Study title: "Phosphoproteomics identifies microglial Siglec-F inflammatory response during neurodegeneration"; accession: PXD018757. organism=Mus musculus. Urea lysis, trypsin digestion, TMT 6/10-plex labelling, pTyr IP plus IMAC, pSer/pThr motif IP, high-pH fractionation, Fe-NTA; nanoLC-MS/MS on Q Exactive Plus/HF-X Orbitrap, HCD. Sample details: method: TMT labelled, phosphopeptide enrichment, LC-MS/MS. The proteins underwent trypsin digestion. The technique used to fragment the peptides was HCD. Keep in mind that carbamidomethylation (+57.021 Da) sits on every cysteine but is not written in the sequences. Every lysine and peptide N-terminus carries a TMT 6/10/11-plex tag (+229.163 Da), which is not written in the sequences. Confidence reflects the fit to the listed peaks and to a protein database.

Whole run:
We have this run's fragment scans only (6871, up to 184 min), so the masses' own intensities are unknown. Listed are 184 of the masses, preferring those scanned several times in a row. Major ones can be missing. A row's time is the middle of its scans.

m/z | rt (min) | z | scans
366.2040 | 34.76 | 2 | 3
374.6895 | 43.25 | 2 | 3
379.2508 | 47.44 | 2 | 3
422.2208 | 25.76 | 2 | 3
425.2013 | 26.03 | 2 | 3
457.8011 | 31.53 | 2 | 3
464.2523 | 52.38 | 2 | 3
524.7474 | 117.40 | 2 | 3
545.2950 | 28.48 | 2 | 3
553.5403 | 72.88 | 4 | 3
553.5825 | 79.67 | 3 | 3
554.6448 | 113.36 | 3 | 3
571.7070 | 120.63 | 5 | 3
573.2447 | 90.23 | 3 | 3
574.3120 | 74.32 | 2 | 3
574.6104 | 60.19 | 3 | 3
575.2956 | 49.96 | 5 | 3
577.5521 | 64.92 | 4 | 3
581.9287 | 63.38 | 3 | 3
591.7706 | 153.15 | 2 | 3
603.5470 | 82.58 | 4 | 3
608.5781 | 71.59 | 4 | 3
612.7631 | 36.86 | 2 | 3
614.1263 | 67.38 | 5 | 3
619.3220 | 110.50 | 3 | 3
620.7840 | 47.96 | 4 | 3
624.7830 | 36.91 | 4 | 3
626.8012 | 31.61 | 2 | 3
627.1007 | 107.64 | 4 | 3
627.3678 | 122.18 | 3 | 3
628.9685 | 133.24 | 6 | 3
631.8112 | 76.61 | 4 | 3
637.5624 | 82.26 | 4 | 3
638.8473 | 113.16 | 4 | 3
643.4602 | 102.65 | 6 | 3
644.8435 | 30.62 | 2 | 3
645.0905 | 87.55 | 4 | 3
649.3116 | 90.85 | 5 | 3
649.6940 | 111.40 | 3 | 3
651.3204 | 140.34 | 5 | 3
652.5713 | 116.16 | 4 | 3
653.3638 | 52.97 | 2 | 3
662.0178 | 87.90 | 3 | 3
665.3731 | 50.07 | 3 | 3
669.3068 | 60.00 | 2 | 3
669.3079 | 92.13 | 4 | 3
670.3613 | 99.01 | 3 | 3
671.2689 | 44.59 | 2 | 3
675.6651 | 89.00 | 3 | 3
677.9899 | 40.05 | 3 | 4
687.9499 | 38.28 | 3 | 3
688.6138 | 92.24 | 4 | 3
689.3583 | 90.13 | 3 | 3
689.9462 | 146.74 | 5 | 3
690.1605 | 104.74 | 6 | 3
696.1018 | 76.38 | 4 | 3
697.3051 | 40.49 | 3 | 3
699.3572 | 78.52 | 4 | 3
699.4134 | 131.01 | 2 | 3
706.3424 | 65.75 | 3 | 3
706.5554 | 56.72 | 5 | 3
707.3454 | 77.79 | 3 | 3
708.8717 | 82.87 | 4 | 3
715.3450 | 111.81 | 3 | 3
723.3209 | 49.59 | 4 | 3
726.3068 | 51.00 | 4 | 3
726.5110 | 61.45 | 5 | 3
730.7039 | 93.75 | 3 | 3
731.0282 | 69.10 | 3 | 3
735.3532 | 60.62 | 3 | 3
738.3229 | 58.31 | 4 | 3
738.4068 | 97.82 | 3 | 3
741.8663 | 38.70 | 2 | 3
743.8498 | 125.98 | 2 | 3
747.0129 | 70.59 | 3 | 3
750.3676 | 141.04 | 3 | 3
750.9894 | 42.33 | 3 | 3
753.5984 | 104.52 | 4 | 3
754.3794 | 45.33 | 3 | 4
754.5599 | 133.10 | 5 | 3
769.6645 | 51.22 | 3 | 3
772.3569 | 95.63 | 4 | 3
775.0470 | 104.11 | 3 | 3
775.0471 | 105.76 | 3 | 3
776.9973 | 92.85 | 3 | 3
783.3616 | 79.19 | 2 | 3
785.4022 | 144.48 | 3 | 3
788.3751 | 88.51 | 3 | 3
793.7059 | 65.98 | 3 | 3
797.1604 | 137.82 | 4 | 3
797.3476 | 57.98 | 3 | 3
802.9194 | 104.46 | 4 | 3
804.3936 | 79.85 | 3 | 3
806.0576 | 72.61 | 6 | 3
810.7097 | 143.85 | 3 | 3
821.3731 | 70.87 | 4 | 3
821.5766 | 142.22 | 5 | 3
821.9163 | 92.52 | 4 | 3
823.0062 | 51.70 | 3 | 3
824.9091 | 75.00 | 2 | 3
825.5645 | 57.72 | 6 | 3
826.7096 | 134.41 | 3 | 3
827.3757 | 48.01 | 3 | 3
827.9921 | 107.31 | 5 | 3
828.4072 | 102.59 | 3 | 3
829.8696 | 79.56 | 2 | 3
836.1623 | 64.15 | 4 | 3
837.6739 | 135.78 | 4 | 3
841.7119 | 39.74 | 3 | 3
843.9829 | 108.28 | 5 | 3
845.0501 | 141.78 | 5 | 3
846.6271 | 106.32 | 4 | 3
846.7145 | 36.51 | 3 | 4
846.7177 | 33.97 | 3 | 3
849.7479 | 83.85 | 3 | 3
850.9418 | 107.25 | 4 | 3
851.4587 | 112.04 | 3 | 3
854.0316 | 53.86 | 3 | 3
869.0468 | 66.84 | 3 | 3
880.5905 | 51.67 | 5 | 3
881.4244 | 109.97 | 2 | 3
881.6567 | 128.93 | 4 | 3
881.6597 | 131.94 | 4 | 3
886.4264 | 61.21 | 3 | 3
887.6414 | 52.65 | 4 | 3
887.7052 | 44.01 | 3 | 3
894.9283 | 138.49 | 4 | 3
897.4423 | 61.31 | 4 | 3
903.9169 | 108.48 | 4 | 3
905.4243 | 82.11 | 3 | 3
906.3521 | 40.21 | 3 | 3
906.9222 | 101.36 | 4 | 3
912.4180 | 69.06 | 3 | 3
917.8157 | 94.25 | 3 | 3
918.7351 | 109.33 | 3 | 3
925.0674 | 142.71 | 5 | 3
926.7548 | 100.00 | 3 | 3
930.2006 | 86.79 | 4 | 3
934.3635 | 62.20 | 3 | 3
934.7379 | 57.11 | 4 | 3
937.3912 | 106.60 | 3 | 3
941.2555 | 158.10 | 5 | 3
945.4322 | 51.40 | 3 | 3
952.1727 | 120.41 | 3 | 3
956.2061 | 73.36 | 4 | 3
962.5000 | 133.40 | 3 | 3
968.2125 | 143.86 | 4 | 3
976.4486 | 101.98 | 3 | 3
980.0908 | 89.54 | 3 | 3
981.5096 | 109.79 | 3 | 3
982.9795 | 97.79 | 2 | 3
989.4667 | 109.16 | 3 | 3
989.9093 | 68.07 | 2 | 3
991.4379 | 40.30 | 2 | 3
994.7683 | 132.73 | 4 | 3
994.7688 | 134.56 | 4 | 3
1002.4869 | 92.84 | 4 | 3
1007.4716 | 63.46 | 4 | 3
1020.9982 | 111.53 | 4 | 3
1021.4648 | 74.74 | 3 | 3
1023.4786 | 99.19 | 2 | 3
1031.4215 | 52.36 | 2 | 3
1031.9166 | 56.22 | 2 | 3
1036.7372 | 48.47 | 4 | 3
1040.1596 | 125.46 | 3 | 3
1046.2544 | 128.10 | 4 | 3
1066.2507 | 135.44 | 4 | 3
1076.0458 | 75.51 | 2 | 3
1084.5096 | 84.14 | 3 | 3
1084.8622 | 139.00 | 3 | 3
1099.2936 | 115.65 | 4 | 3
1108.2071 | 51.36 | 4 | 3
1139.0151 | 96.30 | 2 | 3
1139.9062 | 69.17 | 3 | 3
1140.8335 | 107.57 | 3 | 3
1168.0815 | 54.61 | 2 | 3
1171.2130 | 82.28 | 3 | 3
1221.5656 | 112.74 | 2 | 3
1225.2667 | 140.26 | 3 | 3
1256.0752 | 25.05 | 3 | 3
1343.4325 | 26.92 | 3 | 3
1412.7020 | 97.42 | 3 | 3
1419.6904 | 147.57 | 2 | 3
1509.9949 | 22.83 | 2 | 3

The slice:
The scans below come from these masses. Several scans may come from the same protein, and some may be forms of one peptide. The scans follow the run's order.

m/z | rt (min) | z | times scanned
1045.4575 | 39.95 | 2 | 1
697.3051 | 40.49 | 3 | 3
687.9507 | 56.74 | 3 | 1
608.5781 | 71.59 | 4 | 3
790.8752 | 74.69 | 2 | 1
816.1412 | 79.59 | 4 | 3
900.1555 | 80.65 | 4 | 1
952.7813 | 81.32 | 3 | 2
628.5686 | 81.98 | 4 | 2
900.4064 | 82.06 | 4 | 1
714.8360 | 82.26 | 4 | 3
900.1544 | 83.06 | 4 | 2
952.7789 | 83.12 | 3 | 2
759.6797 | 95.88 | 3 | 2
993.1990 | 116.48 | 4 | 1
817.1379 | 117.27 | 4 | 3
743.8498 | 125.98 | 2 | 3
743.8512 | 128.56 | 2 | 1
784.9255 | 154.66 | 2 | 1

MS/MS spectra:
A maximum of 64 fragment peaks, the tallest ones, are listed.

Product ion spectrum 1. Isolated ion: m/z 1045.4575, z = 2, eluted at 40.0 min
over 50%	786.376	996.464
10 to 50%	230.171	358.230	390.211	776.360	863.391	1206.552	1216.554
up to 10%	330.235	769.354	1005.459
Peptide candidates: {"QSSEDSPYT[Phospho]PPSDSQR": 0.85, "another sequence or form": 0.15}
Matched peaks:
tag ion 230.171
a1 330.235
b1 358.230
y3 390.211
y7-NH3 769.354
b5 776.360
y7 786.376
b6 863.391
precursor-H3PO4++ 996.464
b9-H3PO4 1206.552
y11-H3PO4 1216.554

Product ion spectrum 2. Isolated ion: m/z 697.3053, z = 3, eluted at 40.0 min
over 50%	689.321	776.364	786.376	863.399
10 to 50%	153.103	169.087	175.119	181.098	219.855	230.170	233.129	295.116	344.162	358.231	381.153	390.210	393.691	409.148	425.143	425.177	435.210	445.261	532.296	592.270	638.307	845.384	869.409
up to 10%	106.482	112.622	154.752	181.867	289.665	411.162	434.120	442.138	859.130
Same neutral mass as scan 1, at another charge and at about the same time. Shared peaks include that scan's b1, b5, b6, y3 and y7.
Peptide candidates: {"QSSEDSPYT[Phospho]PPSDSQR": 0.85, "QSSEDSPY[Phospho]TPPSDSQR": 0.10}
Matched peaks, assuming the first:
y1 175.119
tag ion 230.170
b1 358.231
y3 390.210
y7++ 393.691
y8-H3PO4++ 435.210
internal-PYT[Phospho] 442.138
b2 445.261
b3 532.296
y5 592.270
y6 689.321
b5 776.364
y7 786.376
b6-H2O 845.384
b6 863.399
y8-H3PO4 869.409

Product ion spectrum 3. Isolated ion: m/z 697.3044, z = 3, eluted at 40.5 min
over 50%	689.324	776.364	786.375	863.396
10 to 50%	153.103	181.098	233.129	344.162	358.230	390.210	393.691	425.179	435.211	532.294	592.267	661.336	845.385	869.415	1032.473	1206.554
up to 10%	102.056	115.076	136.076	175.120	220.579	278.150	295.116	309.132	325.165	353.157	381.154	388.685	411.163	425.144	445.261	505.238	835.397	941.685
Same precursor as scan 2. Shared peaks include scan 2's b5, b6, y1, y3, y5, y6, y7 and y7++.
Peptide candidates: {"QSSEDSPYT[Phospho]PPSDSQR": 0.98}
Matched peaks:
imm E 102.056
imm Y 136.076
y1 175.120
b1 358.230
y3 390.210
y7++ 393.691
y8-H3PO4++ 435.211
b2 445.261
y4 505.238
b3 532.294
y5 592.267
b4 661.336
y6 689.324
b5 776.364
y7 786.375
a6 835.397
b6-H2O 845.385
b6 863.396
y8-H3PO4 869.415
y9-H3PO4 1032.473
b9-H3PO4 1206.554

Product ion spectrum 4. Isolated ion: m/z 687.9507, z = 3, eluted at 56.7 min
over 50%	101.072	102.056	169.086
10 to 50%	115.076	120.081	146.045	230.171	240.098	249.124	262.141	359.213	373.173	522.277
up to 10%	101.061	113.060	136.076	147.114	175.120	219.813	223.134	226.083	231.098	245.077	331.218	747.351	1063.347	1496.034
Peptide candidates: no confident match

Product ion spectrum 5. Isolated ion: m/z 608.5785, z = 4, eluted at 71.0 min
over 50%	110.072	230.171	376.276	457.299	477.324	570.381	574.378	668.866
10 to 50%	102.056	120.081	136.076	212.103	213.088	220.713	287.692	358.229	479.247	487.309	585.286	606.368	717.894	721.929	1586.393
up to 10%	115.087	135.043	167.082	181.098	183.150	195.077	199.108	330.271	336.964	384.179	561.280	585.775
Peptide candidates: {"QVLPSGASHFT[Phospho]PPQTPTK": 0.40, "QVLPSGAS[Phospho]HFTPPQTPTK": 0.25, "QVLPS[Phospho]GASHFTPPQTPTK": 0.15, "another sequence or form": 0.20}
Matched peaks, assuming the first:
imm H 110.072
imm F 120.081
internal-TP-H2O 181.098
internal-TP 199.108
tag ion 230.171
y3++ 287.692
b1 358.229
y1 376.276
b2 457.299
y2 477.324
b3 570.381
y3 574.378
b11-H3PO4++ 668.866

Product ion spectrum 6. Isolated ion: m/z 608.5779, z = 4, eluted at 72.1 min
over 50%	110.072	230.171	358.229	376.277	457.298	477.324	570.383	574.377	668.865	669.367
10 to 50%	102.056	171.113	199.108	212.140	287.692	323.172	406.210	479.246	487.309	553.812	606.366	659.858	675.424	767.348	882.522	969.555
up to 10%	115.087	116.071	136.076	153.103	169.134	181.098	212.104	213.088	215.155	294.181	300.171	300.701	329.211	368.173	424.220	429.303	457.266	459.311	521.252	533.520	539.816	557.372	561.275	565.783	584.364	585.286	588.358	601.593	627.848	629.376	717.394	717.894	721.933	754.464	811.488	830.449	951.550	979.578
Peptide candidates: {"QVLPSGASHFT[Phospho]PPQTPTK": 0.98}
Matched peaks:
imm H 110.072
internal-TP-CO 171.113
internal-TP-H2O 181.098
internal-TP 199.108
tag ion 230.171
y3++ 287.692
internal-PPQ 323.172
y4-H2O++ 329.211
b1 358.229
y1 376.277
internal-PPQT 424.220
a2 429.303
b2 457.298
y2-H2O 459.311
y2 477.324
b9++ 553.812
b3 570.383
y3 574.377
b11-H3PO4++ 668.865
b11-H3PO4++ isotope 669.367
y4 675.424
b12-H3PO4++ 717.394
b12-H3PO4++ isotope 717.894
b5 754.464
b6 811.488
b7 882.522
b8-H2O 951.550
b8 969.555
y7-H2O 979.578

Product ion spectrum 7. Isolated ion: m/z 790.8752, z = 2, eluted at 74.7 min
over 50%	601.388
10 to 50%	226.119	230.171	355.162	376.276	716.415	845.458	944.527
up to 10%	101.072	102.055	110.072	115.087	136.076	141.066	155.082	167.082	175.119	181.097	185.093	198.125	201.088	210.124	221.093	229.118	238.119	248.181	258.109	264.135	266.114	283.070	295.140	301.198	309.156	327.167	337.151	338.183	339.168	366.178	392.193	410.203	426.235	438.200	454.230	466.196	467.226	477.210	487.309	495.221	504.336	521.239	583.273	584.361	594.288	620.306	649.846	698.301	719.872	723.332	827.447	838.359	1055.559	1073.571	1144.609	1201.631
Peptide candidates: no confident match

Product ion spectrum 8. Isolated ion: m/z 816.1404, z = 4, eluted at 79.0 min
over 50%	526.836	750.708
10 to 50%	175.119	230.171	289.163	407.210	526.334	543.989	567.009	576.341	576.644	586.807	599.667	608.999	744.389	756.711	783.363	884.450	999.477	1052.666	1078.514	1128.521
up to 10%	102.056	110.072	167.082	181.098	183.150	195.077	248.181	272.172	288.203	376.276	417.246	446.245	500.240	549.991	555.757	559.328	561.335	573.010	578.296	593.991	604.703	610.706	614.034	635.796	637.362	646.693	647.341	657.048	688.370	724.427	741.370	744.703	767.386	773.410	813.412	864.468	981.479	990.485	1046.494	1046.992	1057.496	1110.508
Peptide candidates: no reliable match

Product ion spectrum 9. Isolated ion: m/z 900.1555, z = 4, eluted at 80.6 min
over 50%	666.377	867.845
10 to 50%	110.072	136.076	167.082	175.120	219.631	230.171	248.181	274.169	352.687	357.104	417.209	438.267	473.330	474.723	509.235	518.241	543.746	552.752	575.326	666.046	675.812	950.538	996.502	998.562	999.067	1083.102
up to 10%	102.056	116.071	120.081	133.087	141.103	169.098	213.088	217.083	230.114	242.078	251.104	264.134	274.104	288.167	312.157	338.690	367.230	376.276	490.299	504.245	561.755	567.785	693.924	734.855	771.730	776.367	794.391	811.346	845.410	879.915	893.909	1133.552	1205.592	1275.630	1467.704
Peptide candidates: {"HAHEEDSSIDY[Phospho]DLSPTDTAAHEDYVTTRL": 0.70, "HAHEEDSSIDYDLS[Phospho]PTDTAAHEDYVTTRL": 0.25}
Matched peaks, assuming the first:
imm E 102.056
imm H 110.072
imm Y 136.076
tag ion 230.171
b3++ 288.167
b4++ 352.687
b1 367.230
b5++ 417.209
b2 438.267
b6++ 474.723
y4 490.299
b7-H2O++ 509.235
b7++ 518.241
b8-H2O++ 552.752
b8++ 561.755
b3 575.326
b10++ 675.812
y15++ 845.410
y16-H2O++ 879.915
y8 996.502
y9 1133.552
y11 1275.630

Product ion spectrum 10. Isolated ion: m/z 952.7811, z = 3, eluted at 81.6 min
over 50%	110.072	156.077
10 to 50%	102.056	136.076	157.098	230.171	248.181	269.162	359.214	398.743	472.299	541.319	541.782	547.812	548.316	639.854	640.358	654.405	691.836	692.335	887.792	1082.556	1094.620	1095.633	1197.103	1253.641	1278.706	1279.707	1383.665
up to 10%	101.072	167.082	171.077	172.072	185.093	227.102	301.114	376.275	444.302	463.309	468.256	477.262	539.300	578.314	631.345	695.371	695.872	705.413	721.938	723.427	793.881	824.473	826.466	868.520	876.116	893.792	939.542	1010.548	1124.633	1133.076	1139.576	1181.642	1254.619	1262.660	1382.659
Peptide candidates: {"ELS[Phospho]LS[Phospho]TEEGNEPSPEKNQLH": 0.50, "ELS[Phospho]LST[Phospho]EEGNEPSPEKNQLH": 0.40, "ELSLS[Phospho]T[Phospho]EEGNEPSPEKNQLH": 0.10}
Matched peaks, assuming the first:
imm Q 101.072
imm E 102.056
imm H 110.072
y1 156.077
internal-PS-CO 157.098
internal-PS-H2O 167.082
internal-GN 172.072
internal-PS 185.093
internal-EP 227.102
tag ion 230.171
y2 269.162
internal-EGN 301.114
b1 359.214
a2 444.302
b2 472.299
y7-NH3++ 539.300
b3-H3PO4 541.319
y7++ 547.812
y7++ isotope 548.316
y9-NH3++ 631.345
y9++ 639.854
y9++ isotope 640.358
b4-H3PO4 654.405
y10-H2O++ 695.371
y10-NH3++ 695.872
internal-PEKNQ 826.466
y5 868.520
y7 1094.620
y8 1181.642
y9 1278.706
y9 isotope 1279.707

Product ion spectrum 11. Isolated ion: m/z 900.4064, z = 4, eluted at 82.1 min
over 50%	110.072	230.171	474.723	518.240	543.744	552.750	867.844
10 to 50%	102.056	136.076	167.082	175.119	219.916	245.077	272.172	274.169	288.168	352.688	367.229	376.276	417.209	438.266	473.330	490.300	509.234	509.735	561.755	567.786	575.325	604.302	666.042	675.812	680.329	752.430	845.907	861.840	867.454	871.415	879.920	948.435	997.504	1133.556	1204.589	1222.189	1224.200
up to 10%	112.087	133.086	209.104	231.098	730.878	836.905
Peptide candidates: {"HAHEEDSSIDY[Phospho]DLSPTDTAAHEDYVTTRL via the M+1 peak": 0.40, "HAHEEDSSIDYDLS[Phospho]PTDTAAHEDYVTTRL via the M+1 peak": 0.25, "HAHEEDSSIDYDLSPT[Phospho]DTAAHEDYVTTRL via the M+1 peak": 0.15, "HAHEEDSSIDYDLSPTDT[Phospho]AAHEDYVTTRL via the M+1 peak": 0.10}
Matched peaks, assuming the first:
imm E 102.056
imm H 110.072
imm R-NH3 112.087
imm Y 136.076
internal-AH 209.104
tag ion 230.171
internal-ED 245.077
b3++ 288.168
b4++ 352.688
b1 367.229
b5++ 417.209
b2 438.266
b6++ 474.723
y4 490.300
b7-H2O++ 509.234
b7-H2O++ isotope 509.735
b7++ 518.240
b8-H2O++ 552.750
b8++ 561.755
b3 575.325
b10++ 675.812
y12-NH3++ 680.329
y6 752.430
y15-NH3++ 836.905
y7 867.454
y16-H2O++ 879.920
b6 948.435
y9 1133.556
y10 1204.589

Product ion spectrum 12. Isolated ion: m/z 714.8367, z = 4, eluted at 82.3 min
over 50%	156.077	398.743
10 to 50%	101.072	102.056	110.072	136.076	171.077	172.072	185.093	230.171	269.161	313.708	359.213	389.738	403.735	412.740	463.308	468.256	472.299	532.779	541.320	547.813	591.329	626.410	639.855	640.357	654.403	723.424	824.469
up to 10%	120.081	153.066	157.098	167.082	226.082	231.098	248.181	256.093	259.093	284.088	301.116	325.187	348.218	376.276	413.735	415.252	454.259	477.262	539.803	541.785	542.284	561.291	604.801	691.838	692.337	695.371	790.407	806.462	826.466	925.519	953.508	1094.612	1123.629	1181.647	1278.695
Peptide candidates: {"ELS[Phospho]LS[Phospho]TEEGNEPSPEKNQLH": 0.50, "ELS[Phospho]LST[Phospho]EEGNEPSPEKNQLH": 0.35, "ELSLS[Phospho]T[Phospho]EEGNEPSPEKNQLH": 0.05}
Matched peaks, assuming the first:
imm Q 101.072
imm E 102.056
imm H 110.072
y1 156.077
tag ion 230.171
y2 269.161
internal-EGN 301.116
b1 359.213
b2 472.299
b3-H3PO4 541.320
y7++ 547.813
y8++ 591.329
y9++ 639.855
y9++ isotope 640.357
b4-H3PO4 654.403
y10-H2O++ 695.371
internal-PEKNQ 826.466
y7 1094.612
y8 1181.647
y9 1278.695

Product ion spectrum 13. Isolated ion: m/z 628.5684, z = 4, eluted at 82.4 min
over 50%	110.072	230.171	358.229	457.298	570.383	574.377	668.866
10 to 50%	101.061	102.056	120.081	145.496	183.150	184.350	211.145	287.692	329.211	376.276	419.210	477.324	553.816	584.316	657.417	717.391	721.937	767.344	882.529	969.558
Against scan 6, this peptide measures about 79.96 Da heavier. Shared peaks include scan 6's b3, b7, b8, b9++, y1, y2, y3 and y3++.
Peptide candidates: {"QVLPSGASHFT[Phospho]PPQT[Phospho]PTK": 0.98}
Matched peaks:
imm H 110.072
imm F 120.081
internal-LP-CO 183.150
internal-LP 211.145
tag ion 230.171
y3++ 287.692
y4-H3PO4++ 329.211
b1 358.229
y1 376.276
b2 457.298
y2 477.324
b9++ 553.816
b3 570.383
y3 574.377
y4-H3PO4 657.417
b11-H3PO4++ 668.866
b12-H3PO4++ 717.391
b7 882.529
b8 969.558

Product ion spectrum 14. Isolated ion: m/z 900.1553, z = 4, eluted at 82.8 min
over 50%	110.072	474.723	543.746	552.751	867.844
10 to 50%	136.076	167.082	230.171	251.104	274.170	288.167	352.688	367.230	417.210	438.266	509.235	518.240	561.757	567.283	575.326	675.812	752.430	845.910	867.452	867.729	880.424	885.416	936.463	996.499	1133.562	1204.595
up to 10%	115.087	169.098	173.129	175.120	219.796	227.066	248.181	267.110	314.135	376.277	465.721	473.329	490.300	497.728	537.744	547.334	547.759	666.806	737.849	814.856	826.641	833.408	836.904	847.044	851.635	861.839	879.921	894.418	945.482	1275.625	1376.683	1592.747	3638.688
Peptide candidates: {"HAHEEDSSIDYDLS[Phospho]PTDTAAHEDYVTTRL": 0.80, "HAHEEDSSIDYDLSPT[Phospho]DTAAHEDYVTTRL": 0.15}
Matched peaks, assuming the first:
imm H 110.072
imm Y 136.076
tag ion 230.171
internal-HE 267.110
b3++ 288.167
internal-PTD 314.135
b4++ 352.688
b1 367.230
b5++ 417.210
b2 438.266
b6-H2O++ 465.721
b6++ 474.723
y4 490.300
b7-H2O++ 509.235
b7++ 518.240
a3 547.334
b8-H2O++ 552.751
b8++ 561.757
y9++ 567.283
b3 575.326
b10-H2O++ 666.806
b10++ 675.812
y13-NH3++ 737.849
y6 752.430
b12++ 814.856
b5 833.408
y15-NH3++ 836.904
y7 867.452
y16-H3PO4++ 879.921
y17-H3PO4++ 936.463
y8 996.499
y9 1133.562
y10 1204.595
y11 1275.625
y12 1376.683
y14 1592.747

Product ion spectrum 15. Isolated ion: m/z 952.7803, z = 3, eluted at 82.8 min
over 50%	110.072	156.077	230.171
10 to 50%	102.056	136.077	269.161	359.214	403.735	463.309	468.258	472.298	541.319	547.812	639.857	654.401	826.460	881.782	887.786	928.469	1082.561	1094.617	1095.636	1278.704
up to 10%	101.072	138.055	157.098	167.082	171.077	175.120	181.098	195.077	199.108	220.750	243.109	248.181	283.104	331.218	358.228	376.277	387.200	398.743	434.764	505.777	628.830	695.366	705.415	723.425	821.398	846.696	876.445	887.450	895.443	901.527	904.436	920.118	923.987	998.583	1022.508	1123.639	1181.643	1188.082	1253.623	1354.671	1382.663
Peptide candidates: {"ELS[Phospho]LS[Phospho]TEEGNEPSPEKNQLH": 0.75, "ELS[Phospho]LST[Phospho]EEGNEPSPEKNQLH": 0.25}
Matched peaks, assuming the first:
imm Q 101.072
imm E 102.056
imm H 110.072
y1 156.077
tag ion 230.171
internal-NQ 243.109
y2 269.161
a1 331.218
b1 359.214
y5++ 434.764
b2 472.298
b3-H3PO4 541.319
y7++ 547.812
y9++ 639.857
b4-H3PO4 654.401
y10-H2O++ 695.366
b5-H3PO4 821.398
internal-PEKNQ 826.460
precursor-H3PO4+++ 920.118
y7 1094.617
y8 1181.643
y9 1278.704

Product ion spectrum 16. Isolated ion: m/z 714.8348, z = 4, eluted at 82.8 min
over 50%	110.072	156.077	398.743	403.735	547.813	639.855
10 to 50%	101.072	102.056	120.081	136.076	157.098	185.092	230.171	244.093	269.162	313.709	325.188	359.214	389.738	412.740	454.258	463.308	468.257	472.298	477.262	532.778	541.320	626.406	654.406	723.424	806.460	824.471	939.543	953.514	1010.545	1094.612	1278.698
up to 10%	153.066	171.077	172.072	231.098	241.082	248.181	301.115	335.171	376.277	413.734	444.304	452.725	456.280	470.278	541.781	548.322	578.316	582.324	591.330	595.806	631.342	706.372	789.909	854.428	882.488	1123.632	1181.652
Peptide candidates: {"ELS[Phospho]LS[Phospho]TEEGNEPSPEKNQLH": 0.60, "ELS[Phospho]LST[Phospho]EEGNEPSPEKNQLH": 0.35, "ELSLS[Phospho]T[Phospho]EEGNEPSPEKNQLH": 0.05}
Matched peaks, assuming the first:
imm Q 101.072
imm E 102.056
imm H 110.072
y1 156.077
internal-PS-CO 157.098
internal-GN 172.072
internal-PS 185.092
tag ion 230.171
internal-TE 231.098
internal-NE 244.093
y2 269.162
internal-EGN 301.115
b1 359.214
a2 444.304
b2 472.298
b3-H3PO4 541.320
y7++ 547.813
y8-H2O++ 582.324
y8++ 591.330
y9-NH3++ 631.342
y9++ 639.855
b4-H3PO4 654.406
y12++ 789.909
y13++ 854.428
internal-PSPEKN 882.488
internal-PEKNQL 939.543
y7 1094.612
y8 1181.652
y9 1278.698

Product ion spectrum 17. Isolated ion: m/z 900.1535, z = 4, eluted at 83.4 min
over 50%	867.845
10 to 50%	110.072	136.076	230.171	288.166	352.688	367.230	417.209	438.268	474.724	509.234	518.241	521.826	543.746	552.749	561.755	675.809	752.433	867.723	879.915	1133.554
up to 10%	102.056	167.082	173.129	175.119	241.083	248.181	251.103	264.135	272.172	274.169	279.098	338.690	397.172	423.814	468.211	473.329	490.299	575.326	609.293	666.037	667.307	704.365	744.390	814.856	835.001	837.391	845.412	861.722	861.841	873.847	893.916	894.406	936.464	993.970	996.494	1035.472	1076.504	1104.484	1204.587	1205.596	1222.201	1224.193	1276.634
Peptide candidates: {"HAHEEDSSIDYDLS[Phospho]PTDTAAHEDYVTTRL": 0.95}
Matched peaks:
imm E 102.056
imm H 110.072
imm Y 136.076
tag ion 230.171
internal-DY-CO 251.103
internal-DY 279.098
b3++ 288.166
b4++ 352.688
b1 367.230
b5++ 417.209
b2 438.268
b6++ 474.724
y4 490.299
b7-H2O++ 509.234
b7++ 518.241
b8-H2O++ 552.749
b8++ 561.755
b3 575.326
b9-H2O++ 609.293
b10++ 675.809
b4 704.365
y6 752.433
b12++ 814.856
y15++ 845.412
y16-H3PO4++ 879.915
y17-H3PO4++ 936.464
y18-H3PO4++ 993.970
y8 996.494
b7 1035.472
b8-H2O 1104.484
y9 1133.554
y10 1204.587
y10 isotope 1205.596

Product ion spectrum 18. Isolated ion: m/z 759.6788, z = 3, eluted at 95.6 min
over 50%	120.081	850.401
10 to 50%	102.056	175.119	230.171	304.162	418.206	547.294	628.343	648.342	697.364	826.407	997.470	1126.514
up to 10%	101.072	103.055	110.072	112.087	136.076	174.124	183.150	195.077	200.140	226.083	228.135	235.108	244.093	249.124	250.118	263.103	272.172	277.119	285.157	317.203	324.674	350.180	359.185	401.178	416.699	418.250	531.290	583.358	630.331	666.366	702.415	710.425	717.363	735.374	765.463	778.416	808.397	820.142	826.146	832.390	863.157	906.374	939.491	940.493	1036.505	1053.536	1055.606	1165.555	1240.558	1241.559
Peptide candidates: {"STETSDFENIES[Phospho]PLNER": 0.99}
Matched peaks:
imm E 102.056
imm R-NH3 112.087
imm F 120.081
y1 175.119
internal-NI-CO 200.140
internal-EN-H2O 226.083
internal-NI 228.135
tag ion 230.171
internal-DF-CO 235.108
internal-EN 244.093
internal-FE-CO 249.124
internal-DF 263.103
internal-FE 277.119
y2 304.162
b1 317.203
y3-NH3 401.178
y3 418.206
b2 418.250
y4 531.290
b3 547.294
y5 628.343
b4-H2O 630.331
b4 648.342
y6-H3PO4 697.364
b5-H2O 717.363
b5 735.374
y7-H3PO4 826.407
b6-H2O 832.390
b6 850.401
y7-H2O 906.374
y8-H3PO4 939.491
y8-H3PO4 isotope 940.493
b7 997.470
y9-H3PO4 1053.536
b8 1126.514
b9 1240.558
b9 isotope 1241.559

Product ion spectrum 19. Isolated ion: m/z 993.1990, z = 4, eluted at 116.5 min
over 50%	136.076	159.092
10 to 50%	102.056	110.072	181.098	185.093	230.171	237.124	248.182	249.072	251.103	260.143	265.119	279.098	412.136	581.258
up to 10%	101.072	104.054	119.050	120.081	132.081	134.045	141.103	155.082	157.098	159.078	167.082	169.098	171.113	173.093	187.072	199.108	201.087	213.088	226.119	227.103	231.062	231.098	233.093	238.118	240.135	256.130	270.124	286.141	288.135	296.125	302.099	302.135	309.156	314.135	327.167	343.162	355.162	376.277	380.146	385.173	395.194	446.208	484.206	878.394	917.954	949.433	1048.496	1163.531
Peptide candidates: not identified

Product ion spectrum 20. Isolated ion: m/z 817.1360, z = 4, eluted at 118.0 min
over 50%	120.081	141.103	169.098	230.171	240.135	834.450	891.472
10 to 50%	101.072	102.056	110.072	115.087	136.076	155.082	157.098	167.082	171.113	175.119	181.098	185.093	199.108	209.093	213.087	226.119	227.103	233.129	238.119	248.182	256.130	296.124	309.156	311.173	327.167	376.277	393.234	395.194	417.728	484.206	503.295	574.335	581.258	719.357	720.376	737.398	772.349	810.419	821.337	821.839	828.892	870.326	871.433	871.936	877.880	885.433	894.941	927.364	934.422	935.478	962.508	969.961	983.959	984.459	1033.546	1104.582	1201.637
Peptide candidates: {"YAAS[Phospho]DS[Phospho]EPERDELLVPAAAGPYATVQR": 0.98}
Matched peaks:
imm Q 101.072
imm E 102.056
imm Y 136.076
y1 175.119
internal-AGP 226.119
tag ion 230.171
internal-PAA 240.135
internal-PAAA 311.173
b1 393.234
y7++ 417.728
y4 503.295
y5 574.335
b5-H3PO4 719.357
y6-NH3 720.376
y6 737.398
b12-H3PO4++ 821.337
b12-H3PO4++ isotope 821.839
y7 834.450
b12++ 870.326
b13-H3PO4++ 877.880
y8 891.472
b14-H3PO4++ 934.422
y9 962.508
b15-H3PO4++ 983.959
b15-H3PO4++ isotope 984.459
y10 1033.546
y11 1104.582
y12 1201.637

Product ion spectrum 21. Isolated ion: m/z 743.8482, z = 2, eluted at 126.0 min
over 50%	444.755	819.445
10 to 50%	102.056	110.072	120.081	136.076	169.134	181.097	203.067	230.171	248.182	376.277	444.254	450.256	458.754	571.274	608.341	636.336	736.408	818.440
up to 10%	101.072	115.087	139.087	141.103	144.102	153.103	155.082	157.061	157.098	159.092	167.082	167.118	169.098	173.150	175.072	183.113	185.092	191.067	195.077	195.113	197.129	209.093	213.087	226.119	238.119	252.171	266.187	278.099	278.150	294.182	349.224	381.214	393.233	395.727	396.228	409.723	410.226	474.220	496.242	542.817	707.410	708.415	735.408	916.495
Peptide candidates: {"YGWVT[Phospho]PPVSDG": 0.99}
Matched peaks:
imm Y 136.076
imm W 159.092
y2 191.067
tag ion 230.171
y3 278.099
b1 393.233
b2 450.256
y5 474.220
y6 571.274
a3 608.341
b3 636.336
a4 707.410
b4 735.408
b5-H3PO4 818.440

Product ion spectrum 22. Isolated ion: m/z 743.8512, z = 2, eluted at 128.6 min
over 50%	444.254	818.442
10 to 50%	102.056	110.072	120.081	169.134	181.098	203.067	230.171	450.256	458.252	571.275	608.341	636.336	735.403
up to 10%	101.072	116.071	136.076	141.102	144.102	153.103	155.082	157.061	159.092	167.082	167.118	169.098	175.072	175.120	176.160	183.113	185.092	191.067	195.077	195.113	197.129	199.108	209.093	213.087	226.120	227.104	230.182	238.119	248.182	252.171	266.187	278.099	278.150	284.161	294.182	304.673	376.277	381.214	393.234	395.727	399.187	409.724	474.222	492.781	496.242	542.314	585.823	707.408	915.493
Same precursor as scan 21, but 3 min later. Recurring here: that scan's b1, b2, b3, b4, y2, y3, y5 and y6.
Peptide candidates: {"YGWVT[Phospho]PPVSDG": 0.99}
Matched peaks:
imm Y 136.076
imm W 159.092
y2 191.067
tag ion 230.171
y3 278.099
internal-PVS 284.161
internal-PPV 294.182
internal-PPVS 381.214
b1 393.234
internal-PVSD 399.187
b2 450.256
y5 474.222
internal-PPVSD 496.242
y6 571.275
a3 608.341
b3 636.336
a4 707.408
b4 735.403
b5-H3PO4 818.442
b6-H3PO4 915.493

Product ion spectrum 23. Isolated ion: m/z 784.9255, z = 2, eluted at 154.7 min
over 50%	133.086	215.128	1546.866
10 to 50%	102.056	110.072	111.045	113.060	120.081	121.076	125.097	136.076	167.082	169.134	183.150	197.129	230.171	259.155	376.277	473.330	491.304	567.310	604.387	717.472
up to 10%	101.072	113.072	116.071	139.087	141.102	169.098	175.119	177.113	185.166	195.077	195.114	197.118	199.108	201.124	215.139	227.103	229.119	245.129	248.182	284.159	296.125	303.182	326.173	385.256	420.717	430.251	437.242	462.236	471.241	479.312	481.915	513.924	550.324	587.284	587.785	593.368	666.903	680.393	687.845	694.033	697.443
Peptide candidates: unknown

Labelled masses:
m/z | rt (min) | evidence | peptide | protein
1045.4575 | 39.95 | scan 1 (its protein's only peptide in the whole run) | QSSEDSPYT[Phospho]PPSDSQR | Wdr17 (rests on one peptide)
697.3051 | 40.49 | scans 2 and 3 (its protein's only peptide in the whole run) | QSSEDSPYT[Phospho]PPSDSQR | Wdr17 (rests on one peptide)
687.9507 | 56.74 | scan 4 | unassigned | -
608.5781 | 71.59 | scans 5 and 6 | QVLPSGASHFT[Phospho]PPQTPTK | Caskin1
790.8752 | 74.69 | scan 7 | unassigned | -
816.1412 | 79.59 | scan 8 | unassigned | -
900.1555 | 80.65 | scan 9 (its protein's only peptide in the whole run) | HAHEEDSSIDY[Phospho]DLSPTDTAAHEDYVTTRL (site uncertain) | Trpc4 (rests on one peptide)
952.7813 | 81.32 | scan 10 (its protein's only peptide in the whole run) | ELS[Phospho]LS[Phospho]TEEGNEPSPEKNQLH (site uncertain) | Hivep2 (rests on one peptide)
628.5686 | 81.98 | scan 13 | QVLPSGASHFT[Phospho]PPQT[Phospho]PTK | Caskin1
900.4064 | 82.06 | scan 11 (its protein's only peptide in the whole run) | HAHEEDSSIDY[Phospho]DLSPTDTAAHEDYVTTRL via the M+1 peak (site uncertain) | Trpc4 (rests on one peptide)
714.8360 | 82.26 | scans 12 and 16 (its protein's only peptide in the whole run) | ELS[Phospho]LS[Phospho]TEEGNEPSPEKNQLH (site uncertain) | Hivep2 (rests on one peptide)
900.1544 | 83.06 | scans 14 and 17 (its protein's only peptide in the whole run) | HAHEEDSSIDYDLS[Phospho]PTDTAAHEDYVTTRL | Trpc4 (rests on one peptide)
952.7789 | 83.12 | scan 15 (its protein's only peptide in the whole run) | ELS[Phospho]LS[Phospho]TEEGNEPSPEKNQLH (site uncertain) | Hivep2 (rests on one peptide)
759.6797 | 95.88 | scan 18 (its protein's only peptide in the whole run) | STETSDFENIES[Phospho]PLNER | Usp47 (rests on one peptide)
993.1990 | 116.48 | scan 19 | unassigned | -
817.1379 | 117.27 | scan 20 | YAAS[Phospho]DS[Phospho]EPERDELLVPAAAGPYATVQR | Caskin1
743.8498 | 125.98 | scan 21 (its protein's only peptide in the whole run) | YGWVT[Phospho]PPVSDG | Ube2ql1 (rests on one peptide)
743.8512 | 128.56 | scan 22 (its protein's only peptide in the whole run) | YGWVT[Phospho]PPVSDG | Ube2ql1 (rests on one peptide)
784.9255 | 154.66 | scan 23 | unassigned | -

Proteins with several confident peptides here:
- Scans 5, 6, 13 and 20: 2 peptides of Caskin-1 (Caskin1, Q6P9K8). These scans cover residues 769-786 and 888-914 of its 1431 residues.